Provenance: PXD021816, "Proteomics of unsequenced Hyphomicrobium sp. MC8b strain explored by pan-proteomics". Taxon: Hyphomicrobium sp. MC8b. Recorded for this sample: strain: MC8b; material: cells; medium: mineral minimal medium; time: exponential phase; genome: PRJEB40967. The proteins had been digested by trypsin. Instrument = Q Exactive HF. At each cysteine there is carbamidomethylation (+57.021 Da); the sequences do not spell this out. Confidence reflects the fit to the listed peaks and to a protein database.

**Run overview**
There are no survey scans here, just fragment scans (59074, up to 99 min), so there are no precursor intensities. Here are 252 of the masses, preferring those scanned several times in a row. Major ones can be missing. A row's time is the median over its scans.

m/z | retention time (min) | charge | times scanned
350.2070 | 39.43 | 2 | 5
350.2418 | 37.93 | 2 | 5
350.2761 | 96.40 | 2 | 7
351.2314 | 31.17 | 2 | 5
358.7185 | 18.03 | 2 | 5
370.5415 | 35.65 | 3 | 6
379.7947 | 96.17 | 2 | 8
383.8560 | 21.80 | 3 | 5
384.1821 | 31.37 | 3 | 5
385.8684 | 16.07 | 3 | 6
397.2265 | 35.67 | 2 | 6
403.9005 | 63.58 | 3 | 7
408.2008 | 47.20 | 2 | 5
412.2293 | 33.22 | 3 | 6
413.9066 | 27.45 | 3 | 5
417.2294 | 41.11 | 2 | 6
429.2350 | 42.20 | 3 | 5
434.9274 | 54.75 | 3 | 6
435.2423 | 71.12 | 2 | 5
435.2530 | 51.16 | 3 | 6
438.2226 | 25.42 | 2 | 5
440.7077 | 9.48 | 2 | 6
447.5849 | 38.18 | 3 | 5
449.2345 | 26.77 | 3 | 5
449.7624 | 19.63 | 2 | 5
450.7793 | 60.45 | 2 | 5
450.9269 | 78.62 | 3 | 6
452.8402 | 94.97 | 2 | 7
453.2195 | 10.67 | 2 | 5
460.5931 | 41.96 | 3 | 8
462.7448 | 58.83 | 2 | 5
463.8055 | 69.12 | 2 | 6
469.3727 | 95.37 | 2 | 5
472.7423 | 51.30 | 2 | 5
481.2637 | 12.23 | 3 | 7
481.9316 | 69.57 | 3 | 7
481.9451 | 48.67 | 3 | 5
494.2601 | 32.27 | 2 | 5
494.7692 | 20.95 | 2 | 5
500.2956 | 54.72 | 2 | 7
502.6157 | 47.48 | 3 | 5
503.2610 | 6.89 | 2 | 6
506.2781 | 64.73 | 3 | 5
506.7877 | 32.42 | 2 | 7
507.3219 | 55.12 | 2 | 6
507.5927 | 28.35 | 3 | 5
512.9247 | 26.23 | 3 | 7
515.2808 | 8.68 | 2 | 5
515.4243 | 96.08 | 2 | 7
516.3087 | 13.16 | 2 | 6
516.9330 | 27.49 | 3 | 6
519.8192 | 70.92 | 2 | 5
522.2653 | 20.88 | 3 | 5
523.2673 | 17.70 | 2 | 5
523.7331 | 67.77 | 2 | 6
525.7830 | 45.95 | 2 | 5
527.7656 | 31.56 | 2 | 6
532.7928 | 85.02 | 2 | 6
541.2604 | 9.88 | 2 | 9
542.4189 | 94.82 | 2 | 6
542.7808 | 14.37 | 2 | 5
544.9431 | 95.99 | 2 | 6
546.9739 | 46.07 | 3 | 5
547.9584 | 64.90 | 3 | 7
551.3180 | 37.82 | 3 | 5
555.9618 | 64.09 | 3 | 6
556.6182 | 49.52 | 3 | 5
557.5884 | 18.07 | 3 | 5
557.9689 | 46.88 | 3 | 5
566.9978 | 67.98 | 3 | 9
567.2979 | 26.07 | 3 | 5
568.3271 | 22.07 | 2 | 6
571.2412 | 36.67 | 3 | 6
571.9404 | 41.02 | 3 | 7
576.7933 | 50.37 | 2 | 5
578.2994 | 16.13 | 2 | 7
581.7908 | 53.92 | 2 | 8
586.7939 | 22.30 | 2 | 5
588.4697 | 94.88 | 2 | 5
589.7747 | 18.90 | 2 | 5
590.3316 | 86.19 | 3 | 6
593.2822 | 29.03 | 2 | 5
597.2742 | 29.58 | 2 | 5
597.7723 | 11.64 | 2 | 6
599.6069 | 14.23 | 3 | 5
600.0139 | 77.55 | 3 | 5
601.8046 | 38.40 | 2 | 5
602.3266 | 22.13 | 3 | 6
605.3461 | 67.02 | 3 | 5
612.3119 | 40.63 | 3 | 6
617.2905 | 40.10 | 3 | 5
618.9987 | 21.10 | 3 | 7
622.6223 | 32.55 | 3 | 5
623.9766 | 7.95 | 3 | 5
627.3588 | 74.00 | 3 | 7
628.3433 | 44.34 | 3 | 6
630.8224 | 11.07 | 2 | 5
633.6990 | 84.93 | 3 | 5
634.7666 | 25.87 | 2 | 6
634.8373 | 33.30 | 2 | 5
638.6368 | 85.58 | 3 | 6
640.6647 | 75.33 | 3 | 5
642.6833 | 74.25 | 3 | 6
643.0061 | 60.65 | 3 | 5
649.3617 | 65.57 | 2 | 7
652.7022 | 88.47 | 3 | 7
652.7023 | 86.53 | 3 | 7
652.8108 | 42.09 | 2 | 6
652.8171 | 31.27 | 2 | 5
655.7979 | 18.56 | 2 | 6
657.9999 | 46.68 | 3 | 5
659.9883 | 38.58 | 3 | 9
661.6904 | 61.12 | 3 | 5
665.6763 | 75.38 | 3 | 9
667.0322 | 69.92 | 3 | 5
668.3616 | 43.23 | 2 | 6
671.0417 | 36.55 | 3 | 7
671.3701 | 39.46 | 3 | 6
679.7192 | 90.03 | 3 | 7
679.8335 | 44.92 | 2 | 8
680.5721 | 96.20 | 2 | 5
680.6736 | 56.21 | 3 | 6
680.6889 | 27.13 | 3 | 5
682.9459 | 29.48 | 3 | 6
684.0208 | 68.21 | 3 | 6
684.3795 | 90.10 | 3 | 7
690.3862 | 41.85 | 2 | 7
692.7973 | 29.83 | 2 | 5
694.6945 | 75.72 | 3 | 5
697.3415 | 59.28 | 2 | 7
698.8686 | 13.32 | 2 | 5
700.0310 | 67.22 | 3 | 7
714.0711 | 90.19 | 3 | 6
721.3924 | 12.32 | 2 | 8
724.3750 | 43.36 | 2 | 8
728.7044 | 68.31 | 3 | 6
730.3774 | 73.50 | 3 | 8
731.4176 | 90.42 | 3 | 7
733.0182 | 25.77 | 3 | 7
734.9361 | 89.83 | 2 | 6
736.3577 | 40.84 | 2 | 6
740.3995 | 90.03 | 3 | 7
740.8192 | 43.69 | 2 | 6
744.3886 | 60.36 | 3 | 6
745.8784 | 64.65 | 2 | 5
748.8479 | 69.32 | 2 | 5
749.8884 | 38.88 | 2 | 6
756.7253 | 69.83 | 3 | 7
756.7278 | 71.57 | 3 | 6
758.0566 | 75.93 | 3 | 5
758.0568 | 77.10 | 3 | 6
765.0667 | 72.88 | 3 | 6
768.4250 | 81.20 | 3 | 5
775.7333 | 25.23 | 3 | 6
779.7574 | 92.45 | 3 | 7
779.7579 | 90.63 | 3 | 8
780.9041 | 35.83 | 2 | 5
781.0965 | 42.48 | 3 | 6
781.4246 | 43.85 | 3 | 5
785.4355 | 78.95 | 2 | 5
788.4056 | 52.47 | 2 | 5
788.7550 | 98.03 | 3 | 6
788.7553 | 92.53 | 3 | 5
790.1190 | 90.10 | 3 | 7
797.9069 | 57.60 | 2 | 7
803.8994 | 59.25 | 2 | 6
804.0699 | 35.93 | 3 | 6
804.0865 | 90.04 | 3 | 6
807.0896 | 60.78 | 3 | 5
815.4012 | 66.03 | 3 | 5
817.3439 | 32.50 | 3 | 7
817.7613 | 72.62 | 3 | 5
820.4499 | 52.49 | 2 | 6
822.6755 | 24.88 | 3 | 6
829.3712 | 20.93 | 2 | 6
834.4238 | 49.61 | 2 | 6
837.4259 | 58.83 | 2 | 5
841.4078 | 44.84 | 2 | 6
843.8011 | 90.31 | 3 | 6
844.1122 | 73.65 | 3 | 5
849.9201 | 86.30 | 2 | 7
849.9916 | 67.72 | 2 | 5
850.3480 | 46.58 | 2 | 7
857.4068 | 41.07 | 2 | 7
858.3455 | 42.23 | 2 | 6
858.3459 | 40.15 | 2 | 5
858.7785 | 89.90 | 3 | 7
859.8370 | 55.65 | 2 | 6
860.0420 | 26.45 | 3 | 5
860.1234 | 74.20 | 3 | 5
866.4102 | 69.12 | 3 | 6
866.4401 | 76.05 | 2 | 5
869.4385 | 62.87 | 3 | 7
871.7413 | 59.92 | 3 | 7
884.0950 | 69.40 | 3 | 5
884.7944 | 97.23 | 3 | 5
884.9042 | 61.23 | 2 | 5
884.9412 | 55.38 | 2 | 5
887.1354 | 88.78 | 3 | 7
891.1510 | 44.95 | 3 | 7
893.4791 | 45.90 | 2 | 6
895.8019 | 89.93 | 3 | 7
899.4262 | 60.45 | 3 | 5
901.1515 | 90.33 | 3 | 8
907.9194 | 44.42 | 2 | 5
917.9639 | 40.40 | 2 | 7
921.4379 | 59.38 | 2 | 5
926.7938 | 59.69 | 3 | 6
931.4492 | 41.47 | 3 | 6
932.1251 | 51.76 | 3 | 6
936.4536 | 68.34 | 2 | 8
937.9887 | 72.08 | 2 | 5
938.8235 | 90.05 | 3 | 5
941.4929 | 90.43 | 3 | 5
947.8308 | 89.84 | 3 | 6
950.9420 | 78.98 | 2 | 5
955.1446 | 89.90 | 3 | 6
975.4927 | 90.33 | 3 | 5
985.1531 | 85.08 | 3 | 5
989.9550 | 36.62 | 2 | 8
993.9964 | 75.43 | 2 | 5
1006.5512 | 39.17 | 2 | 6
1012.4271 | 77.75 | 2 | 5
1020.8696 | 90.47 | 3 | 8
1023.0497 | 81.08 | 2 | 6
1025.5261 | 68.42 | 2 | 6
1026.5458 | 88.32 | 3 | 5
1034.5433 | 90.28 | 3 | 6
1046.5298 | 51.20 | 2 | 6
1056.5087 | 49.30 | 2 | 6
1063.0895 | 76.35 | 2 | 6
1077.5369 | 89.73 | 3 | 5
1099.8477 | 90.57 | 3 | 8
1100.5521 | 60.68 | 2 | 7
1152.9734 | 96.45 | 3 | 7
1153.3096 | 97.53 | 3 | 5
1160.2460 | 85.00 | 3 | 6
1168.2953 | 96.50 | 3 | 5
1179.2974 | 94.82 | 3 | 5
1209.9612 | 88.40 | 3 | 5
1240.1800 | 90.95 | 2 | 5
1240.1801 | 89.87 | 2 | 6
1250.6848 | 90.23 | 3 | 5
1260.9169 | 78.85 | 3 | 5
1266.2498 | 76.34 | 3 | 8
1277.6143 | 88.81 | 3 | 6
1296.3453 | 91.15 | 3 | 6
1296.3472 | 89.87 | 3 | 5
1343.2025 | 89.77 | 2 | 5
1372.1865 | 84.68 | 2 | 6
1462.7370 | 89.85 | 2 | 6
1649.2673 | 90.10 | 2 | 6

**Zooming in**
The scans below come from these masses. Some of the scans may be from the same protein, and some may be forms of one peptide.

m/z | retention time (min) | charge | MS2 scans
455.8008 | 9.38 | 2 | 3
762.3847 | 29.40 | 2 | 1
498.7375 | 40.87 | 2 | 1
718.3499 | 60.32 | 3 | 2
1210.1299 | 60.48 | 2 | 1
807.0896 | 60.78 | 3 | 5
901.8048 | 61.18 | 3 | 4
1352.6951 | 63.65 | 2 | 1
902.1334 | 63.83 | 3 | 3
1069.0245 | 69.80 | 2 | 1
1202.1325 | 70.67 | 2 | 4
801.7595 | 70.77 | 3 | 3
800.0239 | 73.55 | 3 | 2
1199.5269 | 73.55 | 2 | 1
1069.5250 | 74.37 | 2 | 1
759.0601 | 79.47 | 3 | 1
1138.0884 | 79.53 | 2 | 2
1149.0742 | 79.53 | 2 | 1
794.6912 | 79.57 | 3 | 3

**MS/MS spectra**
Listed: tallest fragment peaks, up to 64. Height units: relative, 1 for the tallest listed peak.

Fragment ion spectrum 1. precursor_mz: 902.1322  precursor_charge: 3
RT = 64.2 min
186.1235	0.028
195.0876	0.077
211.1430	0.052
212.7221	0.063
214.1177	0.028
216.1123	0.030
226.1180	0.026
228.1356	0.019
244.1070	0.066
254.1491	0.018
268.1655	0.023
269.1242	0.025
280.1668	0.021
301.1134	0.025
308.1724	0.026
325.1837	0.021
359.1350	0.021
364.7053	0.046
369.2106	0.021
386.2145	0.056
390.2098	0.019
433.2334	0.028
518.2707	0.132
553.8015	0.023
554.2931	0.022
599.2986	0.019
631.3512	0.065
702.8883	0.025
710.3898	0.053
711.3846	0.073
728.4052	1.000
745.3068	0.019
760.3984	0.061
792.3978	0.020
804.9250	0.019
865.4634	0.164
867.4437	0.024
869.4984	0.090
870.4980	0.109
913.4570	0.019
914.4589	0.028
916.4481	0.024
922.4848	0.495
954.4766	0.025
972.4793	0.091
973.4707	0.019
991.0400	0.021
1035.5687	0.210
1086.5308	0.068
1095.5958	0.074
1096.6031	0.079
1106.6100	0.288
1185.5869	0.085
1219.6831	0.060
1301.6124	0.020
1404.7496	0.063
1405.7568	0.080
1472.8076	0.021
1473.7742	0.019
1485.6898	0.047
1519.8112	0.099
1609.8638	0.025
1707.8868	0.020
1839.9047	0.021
Peaks accounted for: y4 = 390.21 | y6 = 518.27 | y7 = 631.35 | y8 = 728.41 | y8++ = 364.71 | y9 = 865.46 | y9++ = 433.23 | y10 = 922.48 | y11 = 1035.57 | y12 = 1106.61 | y12++ = 553.80 | y13 = 1219.68 | y16 = 1404.75 | y16++ = 702.89 | y17 = 1519.81 | y17++ = 760.40 | b3 = 228.14 | b7 = 745.31 | b9 = 972.48 | b10 = 1086.53 | b11 = 1185.59 | b15 = 1485.69 | b19 = 1839.90 | y8-H2O = 710.39 | y8-NH3 = 711.38 | b9-H2O = 954.48 | internal VN-CO = 186.12 | internal GH = 195.09 | internal PI = 211.14 | internal VN = 214.12 | internal GW-CO = 216.11 | internal GW = 244.11 | internal PIG = 268.17 | internal N(+0.98)GGA = 301.11 | internal IGH = 308.17 | internal GWD = 359.14 | y16 isotope = 1405.76
Best hit: GLGWDTDKVNVN(+0.98)GGAIAIGHPIGASGAR (near certain, 98%)
Source protein: Beta-ketothiolase (HYPDE_37618, N0BGD4, Hyphomicrobium denitrificans)

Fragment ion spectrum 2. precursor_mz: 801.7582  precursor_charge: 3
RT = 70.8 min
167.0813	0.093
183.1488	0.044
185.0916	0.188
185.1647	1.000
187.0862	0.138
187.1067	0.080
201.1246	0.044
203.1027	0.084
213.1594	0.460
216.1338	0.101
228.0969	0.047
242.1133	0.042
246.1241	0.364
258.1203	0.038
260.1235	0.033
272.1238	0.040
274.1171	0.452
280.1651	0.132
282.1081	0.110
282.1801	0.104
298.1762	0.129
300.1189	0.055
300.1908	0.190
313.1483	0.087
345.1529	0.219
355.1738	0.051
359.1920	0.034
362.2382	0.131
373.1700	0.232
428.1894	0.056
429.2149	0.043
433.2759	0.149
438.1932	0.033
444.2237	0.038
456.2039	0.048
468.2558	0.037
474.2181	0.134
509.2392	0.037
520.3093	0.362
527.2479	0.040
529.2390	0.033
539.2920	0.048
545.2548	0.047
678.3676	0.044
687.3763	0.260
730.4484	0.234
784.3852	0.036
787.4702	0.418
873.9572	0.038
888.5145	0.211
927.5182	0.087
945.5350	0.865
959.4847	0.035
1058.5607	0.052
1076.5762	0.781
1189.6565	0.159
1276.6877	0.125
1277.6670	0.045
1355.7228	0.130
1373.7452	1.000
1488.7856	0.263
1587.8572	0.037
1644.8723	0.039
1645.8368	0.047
Peaks accounted for: y3 = 362.24 | y4 = 433.28 | y5 = 520.31 | y7 = 730.45 | y8 = 787.47 | y9 = 888.51 | y10 = 945.54 | y11 = 1076.58 | y12 = 1189.66 | y13 = 1276.69 | y14 = 1373.75 | y14++ = 687.38 | y15 = 1488.79 | y16 = 1587.86 | y17 = 1644.87 | y20++ = 959.48 | b2 = 213.16 | b3 = 300.19 | y10-H2O = 927.52 | y11-H2O = 1058.56 | y14-H2O = 1355.72 | y14-H2O++ = 678.37 | b3-H2O = 282.18 | b4-H2O = 468.26 | b5-H2O = 539.29 | a2 = 185.16 | internal PS-H2O = 167.08 | internal PS = 185.09 | internal VS = 187.11 | internal SI = 201.12 | internal TT = 203.10 | internal SK = 216.13 | internal TTG-H2O = 242.11 | internal SW-CO = 246.12 | internal TTG = 260.12 | internal GVD = 272.12 | internal SW = 274.12 | internal PSI-H2O = 280.17 | internal DPS-H2O = 282.11 | internal PSI = 298.18 | internal DPS = 300.12 | internal GTGP = 313.15 | internal SWA = 345.15 | internal TTGV = 359.19 | internal TGVD = 373.17 | internal PSIM = 429.21 | internal VSWA = 444.22
Best hit: IVSWATTGVDPSIMGTGPISASKK (near certain, 99%)
Source protein: Beta-ketothiolase (HYPDE_37618, N0BGD4, Hyphomicrobium denitrificans)

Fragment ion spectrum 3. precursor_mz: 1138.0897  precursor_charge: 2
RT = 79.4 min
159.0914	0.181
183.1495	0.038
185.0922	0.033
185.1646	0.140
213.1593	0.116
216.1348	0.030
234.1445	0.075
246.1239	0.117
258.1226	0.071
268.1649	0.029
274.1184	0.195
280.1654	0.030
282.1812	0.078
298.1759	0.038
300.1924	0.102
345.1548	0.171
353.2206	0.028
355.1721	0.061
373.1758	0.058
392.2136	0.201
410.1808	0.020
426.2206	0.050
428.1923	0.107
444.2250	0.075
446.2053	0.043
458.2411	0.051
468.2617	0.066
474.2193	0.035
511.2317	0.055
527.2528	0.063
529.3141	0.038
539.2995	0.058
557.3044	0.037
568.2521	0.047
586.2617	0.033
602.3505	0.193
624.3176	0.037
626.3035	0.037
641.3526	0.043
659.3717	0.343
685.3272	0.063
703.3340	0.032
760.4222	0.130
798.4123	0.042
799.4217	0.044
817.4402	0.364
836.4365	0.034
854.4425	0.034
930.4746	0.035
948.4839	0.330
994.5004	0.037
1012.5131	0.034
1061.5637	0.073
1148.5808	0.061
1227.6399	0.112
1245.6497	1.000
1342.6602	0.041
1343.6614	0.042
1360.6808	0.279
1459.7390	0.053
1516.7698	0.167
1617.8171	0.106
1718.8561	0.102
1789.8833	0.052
Compared with scan 2, the neutral mass is about 128.09 Da lighter. Shared peaks include that scan's b2 and b3. Moved by the same mass: that scan's y3 to 234.14 (y2 here), y5 to 392.21 (y4 here), y7 to 602.35 (y6 here), y8 to 659.37 (y7 here), y9 to 760.42 (y8 here).
Peaks accounted for: y2 = 234.14 | y4 = 392.21 | y6 = 602.35 | y7 = 659.37 | y8 = 760.42 | y9 = 817.44 | y10 = 948.48 | y11 = 1061.56 | y12 = 1148.58 | y13 = 1245.65 | y14 = 1360.68 | y15 = 1459.74 | y16 = 1516.77 | y17 = 1617.82 | y18 = 1718.86 | y19 = 1789.88 | b2 = 213.16 | b3 = 300.19 | b5 = 557.30 | y2-H2O = 216.13 | y7-H2O = 641.35 | y9-H2O = 799.42 | y10-H2O = 930.47 | y13-H2O = 1227.64 | y14-H2O = 1342.66 | y14-NH3 = 1343.66 | b3-H2O = 282.18 | b4-H2O = 468.26 | b5-H2O = 539.30 | b8-H2O = 798.41 | b10-H2O = 1012.51 | a2 = 185.16 | a5 = 529.31 | internal PS = 185.09 | internal SW-CO = 246.12 | internal WA = 258.12 | internal GPI = 268.16 | internal SW = 274.12 | internal PSI-H2O = 280.17 | internal PSI = 298.18 | internal SWA = 345.15 | internal VSWA = 444.23 | internal SWAT = 446.21 | imm. W = 159.09
Best hit: IVSWATTGVDPSIMGTGPISASK (near certain, 99%)
Source protein: Beta-ketothiolase (HYPDE_37618, N0BGD4, Hyphomicrobium denitrificans)

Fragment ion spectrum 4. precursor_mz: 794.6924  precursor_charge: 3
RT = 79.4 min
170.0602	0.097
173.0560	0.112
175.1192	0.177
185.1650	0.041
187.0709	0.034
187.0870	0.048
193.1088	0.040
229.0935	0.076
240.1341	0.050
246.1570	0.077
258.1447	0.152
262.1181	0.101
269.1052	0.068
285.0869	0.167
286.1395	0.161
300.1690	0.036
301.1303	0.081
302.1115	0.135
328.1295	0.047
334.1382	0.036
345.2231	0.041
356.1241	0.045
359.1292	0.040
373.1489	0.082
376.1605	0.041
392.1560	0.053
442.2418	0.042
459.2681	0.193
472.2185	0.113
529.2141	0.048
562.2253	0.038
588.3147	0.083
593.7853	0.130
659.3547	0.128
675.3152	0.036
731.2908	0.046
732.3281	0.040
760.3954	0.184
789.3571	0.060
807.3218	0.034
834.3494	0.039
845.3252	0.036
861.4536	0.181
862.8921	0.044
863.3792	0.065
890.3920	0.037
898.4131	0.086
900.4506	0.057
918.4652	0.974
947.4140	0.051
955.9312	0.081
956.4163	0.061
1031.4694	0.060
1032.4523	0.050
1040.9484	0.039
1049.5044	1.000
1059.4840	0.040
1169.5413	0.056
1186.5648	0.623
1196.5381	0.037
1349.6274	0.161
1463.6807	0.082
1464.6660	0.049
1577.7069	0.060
Peaks accounted for: y1 = 175.12 | y2 = 246.16 | y3 = 345.22 | y4 = 459.27 | y5 = 588.31 | y6 = 659.35 | y7 = 760.40 | y8 = 861.45 | y9 = 918.47 | y10 = 1049.50 | y11 = 1186.56 | y11++ = 593.79 | y12 = 1349.63 | y12++ = 675.32 | y13 = 1463.68 | y13++ = 732.33 | y14 = 1577.71 | y14++ = 789.36 | y15++ = 862.89 | y16++ = 898.41 | y17++ = 955.93 | b2 = 173.06 | b3 = 286.14 | b4 = 472.22 | y4-NH3 = 442.24 | y9-H2O = 900.45 | y11-NH3 = 1169.54 | y17-NH3++ = 947.41 | a3 = 258.14 | internal DA = 187.07 | internal NN = 229.09 | internal FN = 262.12 | internal HM = 269.11 | internal LW = 300.17 | internal YH = 301.13 | internal WD = 302.11 | internal DAF = 334.14 | internal WDA = 373.15 | internal FNN = 376.16 | internal NNY = 392.16 | internal NNYH = 529.21
Best hit: DGLWDAFNNYHMGTTAENVAR (near certain, 99%)
Source protein: Beta-ketothiolase (HYPDE_37618, N0BGD4, Hyphomicrobium denitrificans)

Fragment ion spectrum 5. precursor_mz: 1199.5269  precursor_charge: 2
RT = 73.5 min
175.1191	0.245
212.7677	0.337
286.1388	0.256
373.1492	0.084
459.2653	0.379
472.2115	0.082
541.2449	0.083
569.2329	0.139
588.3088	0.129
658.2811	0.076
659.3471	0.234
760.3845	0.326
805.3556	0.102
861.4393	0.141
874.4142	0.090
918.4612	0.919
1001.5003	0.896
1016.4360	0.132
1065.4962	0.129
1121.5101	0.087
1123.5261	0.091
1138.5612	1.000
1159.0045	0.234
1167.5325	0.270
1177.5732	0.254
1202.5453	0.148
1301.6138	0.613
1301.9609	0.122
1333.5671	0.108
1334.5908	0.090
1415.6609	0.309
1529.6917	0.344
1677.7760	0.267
Compared with scan 4, the neutral mass is about 15.98 Da heavier. Shared peaks include that scan's b4, y1, y4, y5, y6, y7, y8 and y9. Moved by the same mass: that scan's y10 to 1065.50, y11 to 1202.55.
Peaks accounted for: y1 = 175.12 | y4 = 459.27 | y5 = 588.31 | y6 = 659.35 | y7 = 760.38 | y8 = 861.44 | y9 = 918.46 | y10 = 1065.50 | y11 = 1202.55 | b3 = 286.14 | b4 = 472.21 | b6 = 658.28 | b7 = 805.36 | b11 = 1333.57 | y10-CH4SO = 1001.50 | y11-CH4SO = 1138.56 | y12-CH4SO = 1301.61 | y13-CH4SO = 1415.66 | b5-H2O = 569.23 | precursor-CH4SO++ = 1167.53 | internal WDA = 373.15
Best hit: DGLWDAFNNYHM(+15.99)GTTAENVAR (near certain, 99%)
Source protein: Beta-ketothiolase (HYPDE_37618, N0BGD4, Hyphomicrobium denitrificans)

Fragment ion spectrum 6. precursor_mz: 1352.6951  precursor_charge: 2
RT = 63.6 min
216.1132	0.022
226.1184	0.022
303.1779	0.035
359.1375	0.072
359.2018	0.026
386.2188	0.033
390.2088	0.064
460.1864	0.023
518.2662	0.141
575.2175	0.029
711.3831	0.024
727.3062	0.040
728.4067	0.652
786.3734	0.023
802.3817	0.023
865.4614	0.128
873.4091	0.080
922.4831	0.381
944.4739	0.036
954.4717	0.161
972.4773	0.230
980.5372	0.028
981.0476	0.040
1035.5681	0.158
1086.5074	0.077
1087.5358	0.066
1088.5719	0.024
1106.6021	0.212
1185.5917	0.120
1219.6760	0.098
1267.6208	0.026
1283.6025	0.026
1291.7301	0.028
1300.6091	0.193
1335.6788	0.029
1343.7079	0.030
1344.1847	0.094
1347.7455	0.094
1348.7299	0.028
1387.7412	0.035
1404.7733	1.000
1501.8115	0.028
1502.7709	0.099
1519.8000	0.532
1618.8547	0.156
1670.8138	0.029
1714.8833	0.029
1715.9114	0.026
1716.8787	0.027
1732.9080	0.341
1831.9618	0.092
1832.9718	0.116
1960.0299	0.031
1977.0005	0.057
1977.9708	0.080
The same neutral mass as scan 1, at another charge. The peaks in common include that scan's y8, y9, y10, y11, y12, y13, y16 and y17.
Peaks accounted for: y3 = 303.18 | y4 = 390.21 | y6 = 518.27 | y8 = 728.41 | y9 = 865.46 | y10 = 922.48 | y11 = 1035.57 | y12 = 1106.60 | y13 = 1219.68 | y15 = 1347.75 | y16 = 1404.77 | y17 = 1519.80 | y18 = 1618.85 | y19 = 1732.91 | y20 = 1831.96 | y21++ = 980.54 | y23++ = 1088.57 | y26++ = 1267.62 | b8 = 873.41 | b9 = 972.48 | b10 = 1086.51 | b11 = 1185.59 | b12 = 1300.61 | b20 = 1977.00 | y8-NH3 = 711.38 | y16-NH3 = 1387.74 | y17-NH3 = 1502.77 | y19-H2O = 1714.88 | b7-H2O = 727.31 | b9-H2O = 954.47 | b12-NH3 = 1283.60 | precursor-H2O++ = 1343.71 | precursor-NH3++ = 1344.18 | y21++ isotope = 981.05 | y20 isotope = 1832.97
Best hit: GLGWDTDKVNVN(+0.98)GGAIAIGHPIGASGAR (near certain, 99%)
Source protein: Beta-ketothiolase (HYPDE_37618, N0BGD4, Hyphomicrobium denitrificans)

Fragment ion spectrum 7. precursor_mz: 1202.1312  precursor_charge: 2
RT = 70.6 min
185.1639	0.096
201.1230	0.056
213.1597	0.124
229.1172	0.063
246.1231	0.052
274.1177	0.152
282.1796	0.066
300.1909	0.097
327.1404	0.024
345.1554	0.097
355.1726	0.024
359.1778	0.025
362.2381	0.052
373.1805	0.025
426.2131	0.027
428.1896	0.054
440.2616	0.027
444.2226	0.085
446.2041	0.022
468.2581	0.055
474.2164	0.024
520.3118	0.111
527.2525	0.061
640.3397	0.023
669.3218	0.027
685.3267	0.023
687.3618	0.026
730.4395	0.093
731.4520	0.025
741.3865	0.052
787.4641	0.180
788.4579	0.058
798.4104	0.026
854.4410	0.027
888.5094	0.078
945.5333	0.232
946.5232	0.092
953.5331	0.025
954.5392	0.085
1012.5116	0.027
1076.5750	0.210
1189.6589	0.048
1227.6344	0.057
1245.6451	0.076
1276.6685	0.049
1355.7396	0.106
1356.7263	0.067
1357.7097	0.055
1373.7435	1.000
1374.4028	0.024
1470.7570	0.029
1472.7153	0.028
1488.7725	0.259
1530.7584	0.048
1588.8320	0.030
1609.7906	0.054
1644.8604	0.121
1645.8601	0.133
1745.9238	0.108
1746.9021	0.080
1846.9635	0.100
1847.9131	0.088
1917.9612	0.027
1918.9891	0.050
The same neutral mass as scan 2, at another charge and at about the same time. Shared peaks include scan 2's y8, y9, y10, y11, y12, y14, y15 and y17.
Peaks accounted for: y3 = 362.24 | y5 = 520.31 | y7 = 730.44 | y8 = 787.46 | y9 = 888.51 | y10 = 945.53 | y11 = 1076.58 | y12 = 1189.66 | y14 = 1373.74 | y15 = 1488.77 | y17 = 1644.86 | y18 = 1745.92 | y19 = 1846.96 | b2 = 213.16 | b3 = 300.19 | y14-H2O = 1355.74 | y14-NH3 = 1356.73 | y15-H2O = 1470.76 | b3-H2O = 282.18 | b4-H2O = 468.26 | b6-H2O = 640.34 | b7-H2O = 741.39 | b8-H2O = 798.41 | b10-H2O = 1012.51 | a2 = 185.16 | internal SI = 201.12 | internal SW-CO = 246.12 | internal SW = 274.12 | internal SWA = 345.16 | internal VSWA = 444.22 | internal SWAT = 446.20 | y17 isotope = 1645.86
Best hit: IVSWATTGVDPSIMGTGPISASKK (near certain, 99%)
Source protein: Beta-ketothiolase (HYPDE_37618, N0BGD4, Hyphomicrobium denitrificans)

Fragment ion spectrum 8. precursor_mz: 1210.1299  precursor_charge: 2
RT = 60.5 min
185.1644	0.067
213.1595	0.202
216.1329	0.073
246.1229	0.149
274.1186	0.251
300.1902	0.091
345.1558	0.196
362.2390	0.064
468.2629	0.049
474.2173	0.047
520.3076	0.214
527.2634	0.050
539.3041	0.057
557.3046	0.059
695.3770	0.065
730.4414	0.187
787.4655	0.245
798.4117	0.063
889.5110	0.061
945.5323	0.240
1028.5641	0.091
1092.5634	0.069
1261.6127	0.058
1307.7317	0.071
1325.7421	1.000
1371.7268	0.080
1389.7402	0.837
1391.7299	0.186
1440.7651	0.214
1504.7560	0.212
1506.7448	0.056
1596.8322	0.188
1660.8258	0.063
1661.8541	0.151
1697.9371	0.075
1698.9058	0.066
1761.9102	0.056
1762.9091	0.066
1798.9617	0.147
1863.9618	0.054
Relative to scan 2, this peptide measures about 15.99 Da heavier. Recurring here: that scan's b2, b3, y3, y5, y7, y8 and y10. Moved by the same mass, divided by the ion's charge: that scan's y11 to 1092.56, y14 to 1389.74, y14++ to 695.38, y15 to 1504.76.
Peaks accounted for: y3 = 362.24 | y5 = 520.31 | y7 = 730.44 | y8 = 787.47 | y10 = 945.53 | y11 = 1092.56 | y14 = 1389.74 | y14++ = 695.38 | y15 = 1504.76 | y17 = 1660.83 | y18 = 1761.91 | b2 = 213.16 | b3 = 300.19 | b5 = 557.30 | y11-CH4SO = 1028.56 | y14-CH4SO = 1325.74 | y14-H2O = 1371.73 | y15-CH4SO = 1440.77 | b4-H2O = 468.26 | b5-H2O = 539.30 | b8-H2O = 798.41 | a2 = 185.16 | internal SK = 216.13 | internal SW-CO = 246.12 | internal SW = 274.12 | internal SWA = 345.16 | y18 isotope = 1762.91
Best hit: IVSWATTGVDPSIM(+15.99)GTGPISASKK (near certain, 99%)
Source protein: Beta-ketothiolase (HYPDE_37618, N0BGD4, Hyphomicrobium denitrificans)

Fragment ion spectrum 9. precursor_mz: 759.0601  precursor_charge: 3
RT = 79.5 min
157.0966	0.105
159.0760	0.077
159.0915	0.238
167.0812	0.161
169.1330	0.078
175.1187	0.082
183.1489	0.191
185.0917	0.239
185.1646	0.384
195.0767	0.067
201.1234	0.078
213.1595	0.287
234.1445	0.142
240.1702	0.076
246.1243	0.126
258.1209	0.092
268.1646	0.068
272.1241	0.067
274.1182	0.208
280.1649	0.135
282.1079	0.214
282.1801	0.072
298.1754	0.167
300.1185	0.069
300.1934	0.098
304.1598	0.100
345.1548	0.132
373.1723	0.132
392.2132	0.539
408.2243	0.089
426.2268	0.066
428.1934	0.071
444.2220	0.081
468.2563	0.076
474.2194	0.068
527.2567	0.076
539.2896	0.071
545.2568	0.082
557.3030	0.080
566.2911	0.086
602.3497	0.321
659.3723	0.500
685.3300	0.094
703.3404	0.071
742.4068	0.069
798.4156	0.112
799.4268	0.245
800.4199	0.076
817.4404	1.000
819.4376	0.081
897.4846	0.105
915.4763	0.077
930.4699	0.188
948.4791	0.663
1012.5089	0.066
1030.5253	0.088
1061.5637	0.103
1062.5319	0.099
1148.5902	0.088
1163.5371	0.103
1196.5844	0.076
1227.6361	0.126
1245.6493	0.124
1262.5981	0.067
The same neutral mass as scan 3, at another charge and at about the same time. Shared peaks include that scan's y4, y6, y7, y9, y10, y11, y12 and y13.
Peaks accounted for: y2 = 234.14 | y4 = 392.21 | y6 = 602.35 | y7 = 659.37 | y9 = 817.44 | y10 = 948.48 | y11 = 1061.56 | y12 = 1148.59 | y13 = 1245.65 | b2 = 213.16 | b3 = 300.19 | b5 = 557.30 | b10 = 1030.53 | y8-H2O = 742.41 | y9-H2O = 799.43 | y9-NH3 = 800.42 | y10-H2O = 930.47 | y12-NH3++ = 566.29 | y13-H2O = 1227.64 | b3-H2O = 282.18 | b4-H2O = 468.26 | b8-H2O = 798.42 | b9-H2O = 897.48 | b10-H2O = 1012.51 | b12-H2O = 1196.58 | a2 = 185.16 | internal GV = 157.10 | internal TG = 159.08 | internal PS-H2O = 167.08 | internal PS = 185.09 | internal SI = 201.12 | internal SW-CO = 246.12 | internal WA = 258.12 | internal GPI = 268.16 | internal GVD = 272.12 | internal SW = 274.12 | internal PSI-H2O = 280.16 | internal DPS-H2O = 282.11 | internal PSI = 298.18 | internal DPS = 300.12 | internal SWA = 345.15 | internal TGVD = 373.17 | internal VSWA = 444.22 | imm. W = 159.09
Best hit: IVSWATTGVDPSIMGTGPISASK (near certain, 99%)
Source protein: Beta-ketothiolase (HYPDE_37618, N0BGD4, Hyphomicrobium denitrificans)

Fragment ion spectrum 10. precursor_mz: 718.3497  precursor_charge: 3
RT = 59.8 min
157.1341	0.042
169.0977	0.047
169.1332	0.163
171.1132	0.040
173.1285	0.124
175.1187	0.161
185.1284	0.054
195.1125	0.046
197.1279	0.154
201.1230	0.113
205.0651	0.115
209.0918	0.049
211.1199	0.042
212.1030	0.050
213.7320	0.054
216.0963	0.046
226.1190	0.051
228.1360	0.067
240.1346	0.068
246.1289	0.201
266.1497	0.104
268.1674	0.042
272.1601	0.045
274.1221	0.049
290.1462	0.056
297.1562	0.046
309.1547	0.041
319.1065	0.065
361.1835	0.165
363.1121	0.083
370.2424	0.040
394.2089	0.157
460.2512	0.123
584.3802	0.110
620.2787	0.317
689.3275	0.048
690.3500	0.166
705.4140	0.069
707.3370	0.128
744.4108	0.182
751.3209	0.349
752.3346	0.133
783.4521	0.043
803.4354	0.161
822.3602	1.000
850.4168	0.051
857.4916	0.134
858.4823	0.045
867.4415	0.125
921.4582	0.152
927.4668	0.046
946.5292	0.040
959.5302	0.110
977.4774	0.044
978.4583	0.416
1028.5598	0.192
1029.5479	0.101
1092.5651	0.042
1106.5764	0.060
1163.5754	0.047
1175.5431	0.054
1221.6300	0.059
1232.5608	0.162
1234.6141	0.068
Peaks accounted for: y2 = 290.15 | y3 = 361.18 | y4 = 460.25 | y5 = 620.28 | y6 = 751.32 | y7 = 822.36 | y9 = 978.46 | b4 = 370.24 | b6 = 584.38 | b7 = 744.41 | b8 = 857.49 | b11 = 1028.56 | b2-NH3 = 169.10 | internal LA-CO = 157.13 | internal GL = 171.11 | internal LA = 185.13 | internal GM(+15.99) = 205.07 | internal IGG = 228.14 | internal LC-CO = 246.13 | internal LC = 274.12 | internal GGGM(+15.99) = 319.11
Best hit: KGLATLCIGGGM(+15.99)GVAMCVARD (near certain, 99%)
Source protein: Beta-ketothiolase (HYPDE_37618, N0BGD4, Hyphomicrobium denitrificans)

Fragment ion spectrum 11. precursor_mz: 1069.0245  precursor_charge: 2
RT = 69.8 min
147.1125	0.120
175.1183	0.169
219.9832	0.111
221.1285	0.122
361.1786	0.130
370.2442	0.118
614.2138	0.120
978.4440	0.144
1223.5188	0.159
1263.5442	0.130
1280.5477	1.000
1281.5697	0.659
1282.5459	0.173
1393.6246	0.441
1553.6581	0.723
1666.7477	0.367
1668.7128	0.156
Compared with scan 10, the neutral mass is about 15.99 Da lighter. Recurring here: scan 10's b4, y3 and y9.
Peaks accounted for: y3 = 361.18 | y9 = 978.44 | y12 = 1223.52 | y13 = 1280.55 | y14 = 1393.62 | y15 = 1553.66 | y16 = 1666.75 | b4 = 370.24 | y13-NH3 = 1263.54
Best hit: KGLATLCIGGGMGVAMCVARD (very likely, 90%)
Source protein: Beta-ketothiolase (HYPDE_37618, N0BGD4, Hyphomicrobium denitrificans)

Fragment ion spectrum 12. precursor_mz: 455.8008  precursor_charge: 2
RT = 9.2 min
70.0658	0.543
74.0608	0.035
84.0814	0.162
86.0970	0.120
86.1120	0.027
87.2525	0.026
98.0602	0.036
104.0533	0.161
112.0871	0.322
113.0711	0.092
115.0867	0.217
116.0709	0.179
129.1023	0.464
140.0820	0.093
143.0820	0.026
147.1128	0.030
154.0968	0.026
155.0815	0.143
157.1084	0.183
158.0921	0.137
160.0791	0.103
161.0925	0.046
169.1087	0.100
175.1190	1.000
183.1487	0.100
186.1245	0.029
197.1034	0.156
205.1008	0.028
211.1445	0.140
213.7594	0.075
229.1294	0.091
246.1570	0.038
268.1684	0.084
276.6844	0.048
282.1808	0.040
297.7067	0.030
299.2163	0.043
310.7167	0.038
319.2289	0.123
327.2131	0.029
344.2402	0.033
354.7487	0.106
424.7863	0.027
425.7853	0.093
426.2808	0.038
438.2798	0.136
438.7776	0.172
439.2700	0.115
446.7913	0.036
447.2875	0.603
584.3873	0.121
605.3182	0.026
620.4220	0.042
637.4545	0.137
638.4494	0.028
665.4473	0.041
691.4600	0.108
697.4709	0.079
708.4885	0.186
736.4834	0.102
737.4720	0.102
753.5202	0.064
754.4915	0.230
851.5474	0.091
Peaks accounted for: y1 = 175.12 | y2 = 246.16 | y5 = 584.39 | y6 = 697.47 | y7 = 754.49 | b3 = 327.21 | b5++ = 276.68 | b6 = 665.45 | b7 = 736.48 | y1-H2O = 157.11 | y1-NH3 = 158.09 | y2-NH3 = 229.13 | y4-NH3 = 439.27 | y7-NH3 = 737.47 | b2-NH3 = 197.10 | b4-NH3 = 438.28 | b5-NH3++ = 268.17 | a3 = 299.22 | a6 = 637.45 | a7 = 708.49 | precursor-H2O++ = 446.79 | precursor-NH3++ = 447.29 | internal PL-CO = 183.15 | internal PL = 211.14 | internal PLA = 282.18 | imm. P = 70.07 | imm. K-NH3 = 84.08 | imm. L/I = 86.10 | imm. R-NH3 = 112.09
Best hit: RGIKPLAR (near certain, 99%)
Source protein: Beta-ketothiolase (HYPDE_37618, N0BGD4, Hyphomicrobium denitrificans)

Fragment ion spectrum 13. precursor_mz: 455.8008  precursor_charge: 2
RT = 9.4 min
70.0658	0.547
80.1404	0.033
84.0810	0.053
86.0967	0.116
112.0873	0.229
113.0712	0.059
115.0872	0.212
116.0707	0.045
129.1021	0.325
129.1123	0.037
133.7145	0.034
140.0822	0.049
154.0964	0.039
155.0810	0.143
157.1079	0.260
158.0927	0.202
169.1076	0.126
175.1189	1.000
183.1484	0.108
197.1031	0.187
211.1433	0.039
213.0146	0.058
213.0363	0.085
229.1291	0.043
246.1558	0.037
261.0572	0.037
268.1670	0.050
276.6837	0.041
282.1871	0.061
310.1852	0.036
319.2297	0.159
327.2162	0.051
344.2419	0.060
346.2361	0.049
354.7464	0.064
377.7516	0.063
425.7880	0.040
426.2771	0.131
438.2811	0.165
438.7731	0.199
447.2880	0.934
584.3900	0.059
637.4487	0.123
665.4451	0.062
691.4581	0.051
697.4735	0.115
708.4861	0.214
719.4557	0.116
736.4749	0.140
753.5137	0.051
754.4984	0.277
Same precursor as scan 12 and at about the same time. Shared peaks include that scan's b5++, b6, b7, y1, y2, y5, y6 and y7.
Peaks accounted for: y1 = 175.12 | y2 = 246.16 | y5 = 584.39 | y6 = 697.47 | y7 = 754.50 | y7++ = 377.75 | b3 = 327.22 | b5++ = 276.68 | b6 = 665.45 | b7 = 736.47 | y1-H2O = 157.11 | y1-NH3 = 158.09 | y2-NH3 = 229.13 | b2-NH3 = 197.10 | b3-NH3 = 310.19 | b4-NH3 = 438.28 | b5-NH3++ = 268.17 | b7-NH3 = 719.46 | a1 = 129.11 | a6 = 637.45 | a7 = 708.49 | precursor-NH3++ = 447.29 | internal PL-CO = 183.15 | internal PL = 211.14 | imm. P = 70.07 | imm. K-NH3 = 84.08 | imm. L/I = 86.10 | imm. R-NH3 = 112.09
Best hit: RGIKPLAR (near certain, 99%)
Source protein: Beta-ketothiolase (HYPDE_37618, N0BGD4, Hyphomicrobium denitrificans)

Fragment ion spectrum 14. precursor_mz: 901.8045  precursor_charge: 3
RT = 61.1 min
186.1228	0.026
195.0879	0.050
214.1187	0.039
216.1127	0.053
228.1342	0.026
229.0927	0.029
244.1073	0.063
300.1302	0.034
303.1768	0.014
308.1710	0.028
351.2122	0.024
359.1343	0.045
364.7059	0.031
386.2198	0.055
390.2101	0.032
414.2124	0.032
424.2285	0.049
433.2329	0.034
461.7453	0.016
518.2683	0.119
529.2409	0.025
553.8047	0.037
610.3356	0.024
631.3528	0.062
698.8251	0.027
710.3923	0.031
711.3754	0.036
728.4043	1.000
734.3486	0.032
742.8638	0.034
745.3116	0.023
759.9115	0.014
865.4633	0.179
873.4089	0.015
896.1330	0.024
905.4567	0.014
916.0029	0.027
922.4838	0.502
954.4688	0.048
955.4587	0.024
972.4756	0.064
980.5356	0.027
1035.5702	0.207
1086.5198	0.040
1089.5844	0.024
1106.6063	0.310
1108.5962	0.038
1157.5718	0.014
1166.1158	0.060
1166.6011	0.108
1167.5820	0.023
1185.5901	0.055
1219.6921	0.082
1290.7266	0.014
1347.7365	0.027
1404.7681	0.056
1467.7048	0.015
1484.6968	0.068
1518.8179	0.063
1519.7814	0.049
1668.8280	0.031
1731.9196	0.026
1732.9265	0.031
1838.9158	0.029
Compared with scan 1, this peptide measures about 0.98 Da lighter. The peaks in common include scan 1's y9, y9++, y10, y11, y12, y12++, y13 and y16. Shifted by that mass, divided by the ion's charge: that scan's b15 to 1484.70, y17 to 1518.82, y17++ to 759.91.
Peaks accounted for: y3 = 303.18 | y4 = 390.21 | y6 = 518.27 | y7 = 631.35 | y8 = 728.40 | y8++ = 364.71 | y9 = 865.46 | y9++ = 433.23 | y10 = 922.48 | y10++ = 461.75 | y11 = 1035.57 | y12 = 1106.61 | y12++ = 553.80 | y13 = 1219.69 | y14 = 1290.73 | y15 = 1347.74 | y16 = 1404.77 | y17 = 1518.82 | y17++ = 759.91 | y19 = 1731.92 | y20++ = 916.00 | b3 = 228.13 | b4 = 414.21 | b5 = 529.24 | b7 = 745.31 | b8 = 873.41 | b9 = 972.48 | b10 = 1086.52 | b11 = 1185.59 | b15 = 1484.70 | b15++ = 742.86 | b17 = 1668.83 | y8-H2O = 710.39 | y8-NH3 = 711.38 | y9-H2O++ = 424.23 | y10-NH3 = 905.46 | y12-NH3 = 1089.58 | b9-H2O = 954.47 | b9-NH3 = 955.46 | b11-H2O = 1167.58 | b14-NH3++ = 698.83 | b15-NH3++ = 734.35 | a4 = 386.22 | precursor-NH3+++ = 896.13 | internal VN-CO = 186.12 | internal GH = 195.09 | internal VN = 214.12 | internal GW-CO = 216.11 | internal NGG = 229.09 | internal GW = 244.11 | internal NGGA = 300.13 | internal IGH = 308.17 | internal GWD = 359.13 | y19 isotope = 1732.93
Best hit: GLGWDTDKVNVNGGAIAIGHPIGASGAR (near certain, 99%)
Source protein: Beta-ketothiolase (HYPDE_37618, N0BGD4, Hyphomicrobium denitrificans)

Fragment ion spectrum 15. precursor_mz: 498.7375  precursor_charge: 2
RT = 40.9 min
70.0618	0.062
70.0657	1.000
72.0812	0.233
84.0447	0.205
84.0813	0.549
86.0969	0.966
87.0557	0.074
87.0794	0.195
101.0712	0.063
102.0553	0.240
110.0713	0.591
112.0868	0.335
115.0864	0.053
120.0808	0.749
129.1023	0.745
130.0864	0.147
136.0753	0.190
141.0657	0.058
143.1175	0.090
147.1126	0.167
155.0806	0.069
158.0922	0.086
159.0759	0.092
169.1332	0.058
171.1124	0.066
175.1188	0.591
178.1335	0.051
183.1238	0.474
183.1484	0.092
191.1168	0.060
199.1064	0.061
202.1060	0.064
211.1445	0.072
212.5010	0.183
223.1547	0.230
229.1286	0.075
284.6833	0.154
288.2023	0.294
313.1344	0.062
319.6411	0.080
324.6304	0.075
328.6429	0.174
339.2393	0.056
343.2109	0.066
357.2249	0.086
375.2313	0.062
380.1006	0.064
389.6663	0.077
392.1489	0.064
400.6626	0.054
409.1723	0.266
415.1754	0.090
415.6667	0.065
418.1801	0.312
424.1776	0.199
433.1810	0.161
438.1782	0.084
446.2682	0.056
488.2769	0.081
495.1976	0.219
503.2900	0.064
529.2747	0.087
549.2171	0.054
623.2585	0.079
Peaks accounted for: none
Best hit: unidentified

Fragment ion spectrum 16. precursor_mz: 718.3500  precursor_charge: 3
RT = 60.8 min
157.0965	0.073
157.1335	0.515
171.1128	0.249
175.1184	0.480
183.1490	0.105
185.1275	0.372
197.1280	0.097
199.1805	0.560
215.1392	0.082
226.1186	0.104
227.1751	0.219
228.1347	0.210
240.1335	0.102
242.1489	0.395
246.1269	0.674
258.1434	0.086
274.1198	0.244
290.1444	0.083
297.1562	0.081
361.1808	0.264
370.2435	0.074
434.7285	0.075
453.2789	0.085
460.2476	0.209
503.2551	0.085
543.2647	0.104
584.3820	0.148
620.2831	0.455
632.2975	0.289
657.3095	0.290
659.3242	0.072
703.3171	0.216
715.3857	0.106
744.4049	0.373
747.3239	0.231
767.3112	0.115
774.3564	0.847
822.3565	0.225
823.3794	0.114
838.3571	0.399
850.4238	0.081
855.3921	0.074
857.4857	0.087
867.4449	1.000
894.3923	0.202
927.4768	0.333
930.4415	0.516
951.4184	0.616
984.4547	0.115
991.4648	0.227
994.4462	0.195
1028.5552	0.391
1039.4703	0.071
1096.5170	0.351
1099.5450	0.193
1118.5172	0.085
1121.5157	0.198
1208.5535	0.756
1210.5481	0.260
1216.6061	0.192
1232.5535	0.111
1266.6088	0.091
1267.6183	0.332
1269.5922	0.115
The same precursor as scan 10. A modification may sit on another residue here, which would move the fragments between the two sites. The peaks in common include that scan's b6, b7, b8, b11, y2, y3, y4 and y5.
Peaks accounted for: y2 = 290.14 | y3 = 361.18 | y4 = 460.25 | y5 = 620.28 | y6 = 767.31 | y7 = 838.36 | y9 = 994.45 | y19++ = 984.45 | b4 = 370.24 | b6 = 584.38 | b7 = 744.40 | b8 = 857.49 | b11 = 1028.56 | b13 = 1216.61 | y6-CH4SO = 703.32 | y7-CH4SO = 774.36 | y9-CH4SO = 930.44 | y13-CH4SO = 1232.55 | b5-H2O = 453.28
Best hit: KGLATLCIGGGMGVAM(+15.99)CVARD (near certain, 99%)
Source protein: Beta-ketothiolase (HYPDE_37618, N0BGD4, Hyphomicrobium denitrificans)
Apparently also in the isolation window: ALGIGVSTSVGIGGDPINGSSHR, charge 3, m/z 717.71; its peaks: y1 = 175.12 | b2 = 185.13 | b3 = 242.15 | y5 = 543.26 | y8 = 867.44 | y13 = 1266.61

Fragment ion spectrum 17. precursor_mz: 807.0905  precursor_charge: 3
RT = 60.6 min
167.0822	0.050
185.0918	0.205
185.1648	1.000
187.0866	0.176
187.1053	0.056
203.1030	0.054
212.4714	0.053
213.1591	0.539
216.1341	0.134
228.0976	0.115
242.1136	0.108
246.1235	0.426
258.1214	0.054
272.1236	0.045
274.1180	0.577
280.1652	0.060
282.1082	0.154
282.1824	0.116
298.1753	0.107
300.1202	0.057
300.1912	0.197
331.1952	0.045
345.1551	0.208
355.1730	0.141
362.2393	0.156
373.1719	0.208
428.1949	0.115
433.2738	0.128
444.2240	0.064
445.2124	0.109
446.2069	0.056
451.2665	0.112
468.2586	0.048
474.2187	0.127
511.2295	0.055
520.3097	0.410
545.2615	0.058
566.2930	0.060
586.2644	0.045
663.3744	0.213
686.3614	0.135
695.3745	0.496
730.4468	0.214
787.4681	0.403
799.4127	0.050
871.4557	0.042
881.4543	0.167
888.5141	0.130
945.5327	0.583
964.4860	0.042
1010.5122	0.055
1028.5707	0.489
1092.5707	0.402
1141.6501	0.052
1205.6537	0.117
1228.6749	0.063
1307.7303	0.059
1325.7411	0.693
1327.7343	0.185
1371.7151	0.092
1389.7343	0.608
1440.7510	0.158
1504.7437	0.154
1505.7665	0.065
The same neutral mass as scan 8, at another charge and at about the same time. Shared peaks include that scan's y3, y5, y7, y8, y10, y11, y14 and y14++.
Peaks accounted for: y3 = 362.24 | y4 = 433.27 | y5 = 520.31 | y7 = 730.45 | y8 = 787.47 | y9 = 888.51 | y10 = 945.53 | y11 = 1092.57 | y12 = 1205.65 | y14 = 1389.73 | y14++ = 695.37 | y18++ = 881.45 | b2 = 213.16 | b3 = 300.19 | y11-CH4SO = 1028.57 | y12-CH4SO = 1141.65 | y14-CH4SO = 1325.74 | y14-H2O = 1371.72 | y14-CH4SO++ = 663.37 | y14-H2O++ = 686.36 | b3-H2O = 282.18 | b4-H2O = 468.26 | a2 = 185.16 | internal PS-H2O = 167.08 | internal PS = 185.09 | internal VS = 187.11 | internal TT = 203.10 | internal SK = 216.13 | internal SW-CO = 246.12 | internal WA = 258.12 | internal GVD = 272.12 | internal SW = 274.12 | internal PSI-H2O = 280.17 | internal DPS-H2O = 282.11 | internal PSI = 298.18 | internal DPS = 300.12 | internal SWA = 345.16 | internal TGVD = 373.17 | internal VSWA = 444.22 | internal PSIM(+15.99) = 445.21
Best hit: IVSWATTGVDPSIM(+15.99)GTGPISASKK (near certain, 99%)
Source protein: Beta-ketothiolase (HYPDE_37618, N0BGD4, Hyphomicrobium denitrificans)

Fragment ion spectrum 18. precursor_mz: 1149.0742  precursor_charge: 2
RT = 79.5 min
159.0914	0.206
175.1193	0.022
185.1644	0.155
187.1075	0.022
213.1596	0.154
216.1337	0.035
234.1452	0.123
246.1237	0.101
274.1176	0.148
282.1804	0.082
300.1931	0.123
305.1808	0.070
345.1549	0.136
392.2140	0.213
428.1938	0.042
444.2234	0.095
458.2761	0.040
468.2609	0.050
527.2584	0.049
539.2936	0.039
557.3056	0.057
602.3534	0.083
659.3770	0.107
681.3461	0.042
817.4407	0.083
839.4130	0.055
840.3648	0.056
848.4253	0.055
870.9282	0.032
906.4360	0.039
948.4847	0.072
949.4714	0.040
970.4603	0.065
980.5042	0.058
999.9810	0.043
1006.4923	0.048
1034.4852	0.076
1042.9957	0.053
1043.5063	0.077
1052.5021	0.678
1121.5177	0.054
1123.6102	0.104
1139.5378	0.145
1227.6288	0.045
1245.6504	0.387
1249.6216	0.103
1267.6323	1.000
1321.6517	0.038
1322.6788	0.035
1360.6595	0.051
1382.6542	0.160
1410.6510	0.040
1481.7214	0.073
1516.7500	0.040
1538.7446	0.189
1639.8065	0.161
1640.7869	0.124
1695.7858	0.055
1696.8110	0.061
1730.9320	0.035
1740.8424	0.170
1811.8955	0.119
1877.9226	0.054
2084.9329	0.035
Relative to scan 3, this peptide measures about 21.97 Da heavier. Recurring here: that scan's b5, y2, y4, y6, y7, y9, y10 and y13. Moved by the same mass: scan 3's y14 to 1382.65, y15 to 1481.72, y16 to 1538.74, y17 to 1639.81, y18 to 1740.84.
Peaks accounted for: y2 = 234.15 | y3 = 305.18 | y4 = 392.21 | y6 = 602.35 | y7 = 659.38 | y9 = 817.44 | y10 = 948.48 | y13 = 1245.65 | y14 = 1382.65 | y15 = 1481.72 | y16 = 1538.74 | y17 = 1639.81 | y18 = 1740.84 | y18++ = 870.93 | y19 = 1811.90 | y19++ = 906.44 | y21++ = 1043.00 | b2 = 213.16 | b3 = 300.19 | b5 = 557.31 | b10 = 1052.50 | b17 = 1695.79 | y2-H2O = 216.13 | y13-H2O = 1227.63 | b3-H2O = 282.18 | b4-H2O = 468.26 | b5-H2O = 539.29 | b10-H2O = 1034.49 | a2 = 185.16 | internal VS = 187.11 | internal SW-CO = 246.12 | internal SW = 274.12 | internal SWA = 345.15 | internal VSWA = 444.22 | imm. W = 159.09 | y21++ isotope = 1043.51
Best hit: IVSWATTGVDPSIMGTGPISASK plus a sodium ion in place of a proton (+21.982 Da), site not determined (very likely, 90%)
Source protein: Beta-ketothiolase (HYPDE_37618, N0BGD4, Hyphomicrobium denitrificans)

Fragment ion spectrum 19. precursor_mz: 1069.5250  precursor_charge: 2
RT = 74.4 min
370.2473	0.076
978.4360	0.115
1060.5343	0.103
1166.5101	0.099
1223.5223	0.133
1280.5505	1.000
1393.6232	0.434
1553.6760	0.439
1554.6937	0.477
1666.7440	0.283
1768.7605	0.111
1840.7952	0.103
Peaks accounted for: y9 = 978.44 | y11 = 1166.51 | y12 = 1223.52 | y13 = 1280.55 | y14 = 1393.62 | y15 = 1553.68 | y16 = 1666.74 | b4 = 370.25
Best hit: KGLATLCIGGGMGVAMCVARD isolated at M+1 (very likely, 90%)
Source protein: Beta-ketothiolase (HYPDE_37618, N0BGD4, Hyphomicrobium denitrificans)

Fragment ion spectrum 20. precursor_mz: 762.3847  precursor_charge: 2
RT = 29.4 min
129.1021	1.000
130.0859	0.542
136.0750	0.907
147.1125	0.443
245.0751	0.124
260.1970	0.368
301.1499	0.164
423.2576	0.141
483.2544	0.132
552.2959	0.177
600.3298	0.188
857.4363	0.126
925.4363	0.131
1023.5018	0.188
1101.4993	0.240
Peaks accounted for: y1 = 147.11 | y2 = 260.20 | y3 = 423.26 | y4 = 552.30 | b8 = 857.44 | b10 = 1101.50 | y1-H2O = 129.10 | y1-NH3 = 130.09 | internal DE = 245.08 | imm. Y = 136.08
Best hit: KGETVVDQDEYIK (very likely, 90%)
Source protein: Beta-ketothiolase (HYPDE_37618, N0BGD4, Hyphomicrobium denitrificans)

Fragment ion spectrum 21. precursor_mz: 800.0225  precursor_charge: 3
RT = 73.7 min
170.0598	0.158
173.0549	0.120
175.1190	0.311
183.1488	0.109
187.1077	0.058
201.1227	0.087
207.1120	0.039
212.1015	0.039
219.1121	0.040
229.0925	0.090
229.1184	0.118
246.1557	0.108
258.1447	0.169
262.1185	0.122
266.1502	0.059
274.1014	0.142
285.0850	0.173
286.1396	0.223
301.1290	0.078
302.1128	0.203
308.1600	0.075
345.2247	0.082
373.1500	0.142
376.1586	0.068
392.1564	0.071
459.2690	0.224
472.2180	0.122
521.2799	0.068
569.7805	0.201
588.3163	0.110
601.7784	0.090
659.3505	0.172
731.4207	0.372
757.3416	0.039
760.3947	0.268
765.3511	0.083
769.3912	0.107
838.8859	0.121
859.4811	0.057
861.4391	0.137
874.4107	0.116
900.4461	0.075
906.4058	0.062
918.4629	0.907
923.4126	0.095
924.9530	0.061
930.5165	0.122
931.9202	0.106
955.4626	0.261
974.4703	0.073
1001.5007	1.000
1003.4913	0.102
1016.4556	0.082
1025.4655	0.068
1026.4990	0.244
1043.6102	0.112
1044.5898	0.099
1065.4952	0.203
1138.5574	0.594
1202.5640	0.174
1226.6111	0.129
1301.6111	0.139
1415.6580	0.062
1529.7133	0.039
Same neutral mass as scan 5, at another charge and at about the same time. Shared peaks include scan 5's y4, y5, y6, y7, y8, y9, y10 and y11.
Peaks accounted for: y1 = 175.12 | y2 = 246.16 | y3 = 345.22 | y4 = 459.27 | y5 = 588.32 | y6 = 659.35 | y7 = 760.39 | y8 = 861.44 | y9 = 918.46 | y10 = 1065.50 | y11 = 1202.56 | y11++ = 601.78 | y16++ = 906.41 | b2 = 173.05 | b3 = 286.14 | b4 = 472.22 | y9-H2O = 900.45 | y10-CH4SO = 1001.50 | y11-CH4SO = 1138.56 | y11-CH4SO++ = 569.78 | y13-CH4SO = 1415.66 | y14-CH4SO = 1529.71 | y16-CH4SO++ = 874.41 | a3 = 258.14 | internal WDA = 373.15 | internal FNN = 376.16 | internal NNY = 392.16
Best hit: DGLWDAFNNYHM(+15.99)GTTAENVAR (near certain, 99%)
Source protein: Beta-ketothiolase (HYPDE_37618, N0BGD4, Hyphomicrobium denitrificans)

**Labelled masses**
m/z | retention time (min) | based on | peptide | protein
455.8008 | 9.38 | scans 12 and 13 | RGIKPLAR | Beta-ketothiolase (N0BGD4)
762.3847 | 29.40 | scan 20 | KGETVVDQDEYIK | Beta-ketothiolase (N0BGD4)
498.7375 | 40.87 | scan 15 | no label | -
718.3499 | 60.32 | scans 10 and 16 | KGLATLCIGGGM(+15.99)GVAMCVARD | Beta-ketothiolase (N0BGD4)
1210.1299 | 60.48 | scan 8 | IVSWATTGVDPSIM(+15.99)GTGPISASKK | Beta-ketothiolase (N0BGD4)
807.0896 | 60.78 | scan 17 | IVSWATTGVDPSIM(+15.99)GTGPISASKK | Beta-ketothiolase (N0BGD4)
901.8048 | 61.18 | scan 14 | GLGWDTDKVNVNGGAIAIGHPIGASGAR | Beta-ketothiolase (N0BGD4)
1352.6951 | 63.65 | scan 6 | GLGWDTDKVNVN(+0.98)GGAIAIGHPIGASGAR | Beta-ketothiolase (N0BGD4)
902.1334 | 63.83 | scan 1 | GLGWDTDKVNVN(+0.98)GGAIAIGHPIGASGAR | Beta-ketothiolase (N0BGD4)
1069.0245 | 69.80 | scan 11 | KGLATLCIGGGMGVAMCVARD | Beta-ketothiolase (N0BGD4)
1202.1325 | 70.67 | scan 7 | IVSWATTGVDPSIMGTGPISASKK | Beta-ketothiolase (N0BGD4)
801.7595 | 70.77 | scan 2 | IVSWATTGVDPSIMGTGPISASKK | Beta-ketothiolase (N0BGD4)
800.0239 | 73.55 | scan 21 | DGLWDAFNNYHM(+15.99)GTTAENVAR | Beta-ketothiolase (N0BGD4)
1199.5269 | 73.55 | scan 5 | DGLWDAFNNYHM(+15.99)GTTAENVAR | Beta-ketothiolase (N0BGD4)
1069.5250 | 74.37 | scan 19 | KGLATLCIGGGMGVAMCVARD isolated at M+1 | Beta-ketothiolase (N0BGD4)
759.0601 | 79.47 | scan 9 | IVSWATTGVDPSIMGTGPISASK | Beta-ketothiolase (N0BGD4)
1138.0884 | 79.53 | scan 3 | IVSWATTGVDPSIMGTGPISASK | Beta-ketothiolase (N0BGD4)
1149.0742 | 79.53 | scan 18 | IVSWATTGVDPSIMGTGPISASK, carrying a sodium ion in place of a proton (+21.982 Da) at an undetermined site | Beta-ketothiolase (N0BGD4)
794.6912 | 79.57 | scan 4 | DGLWDAFNNYHMGTTAENVAR | Beta-ketothiolase (N0BGD4)

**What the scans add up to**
- Scans 1, 2, 3, 4, 5, 6, 7, 8, 9, 10, 11, 12, 13, 14, 16, 17, 18, 19, 20 and 21: 7 peptides of Beta-ketothiolase (HYPDE_37618, N0BGD4, Hyphomicrobium denitrificans). These scans cover residues 149-169, 211-223, 271-302, 333-360 and 376-396 of its 396 residues.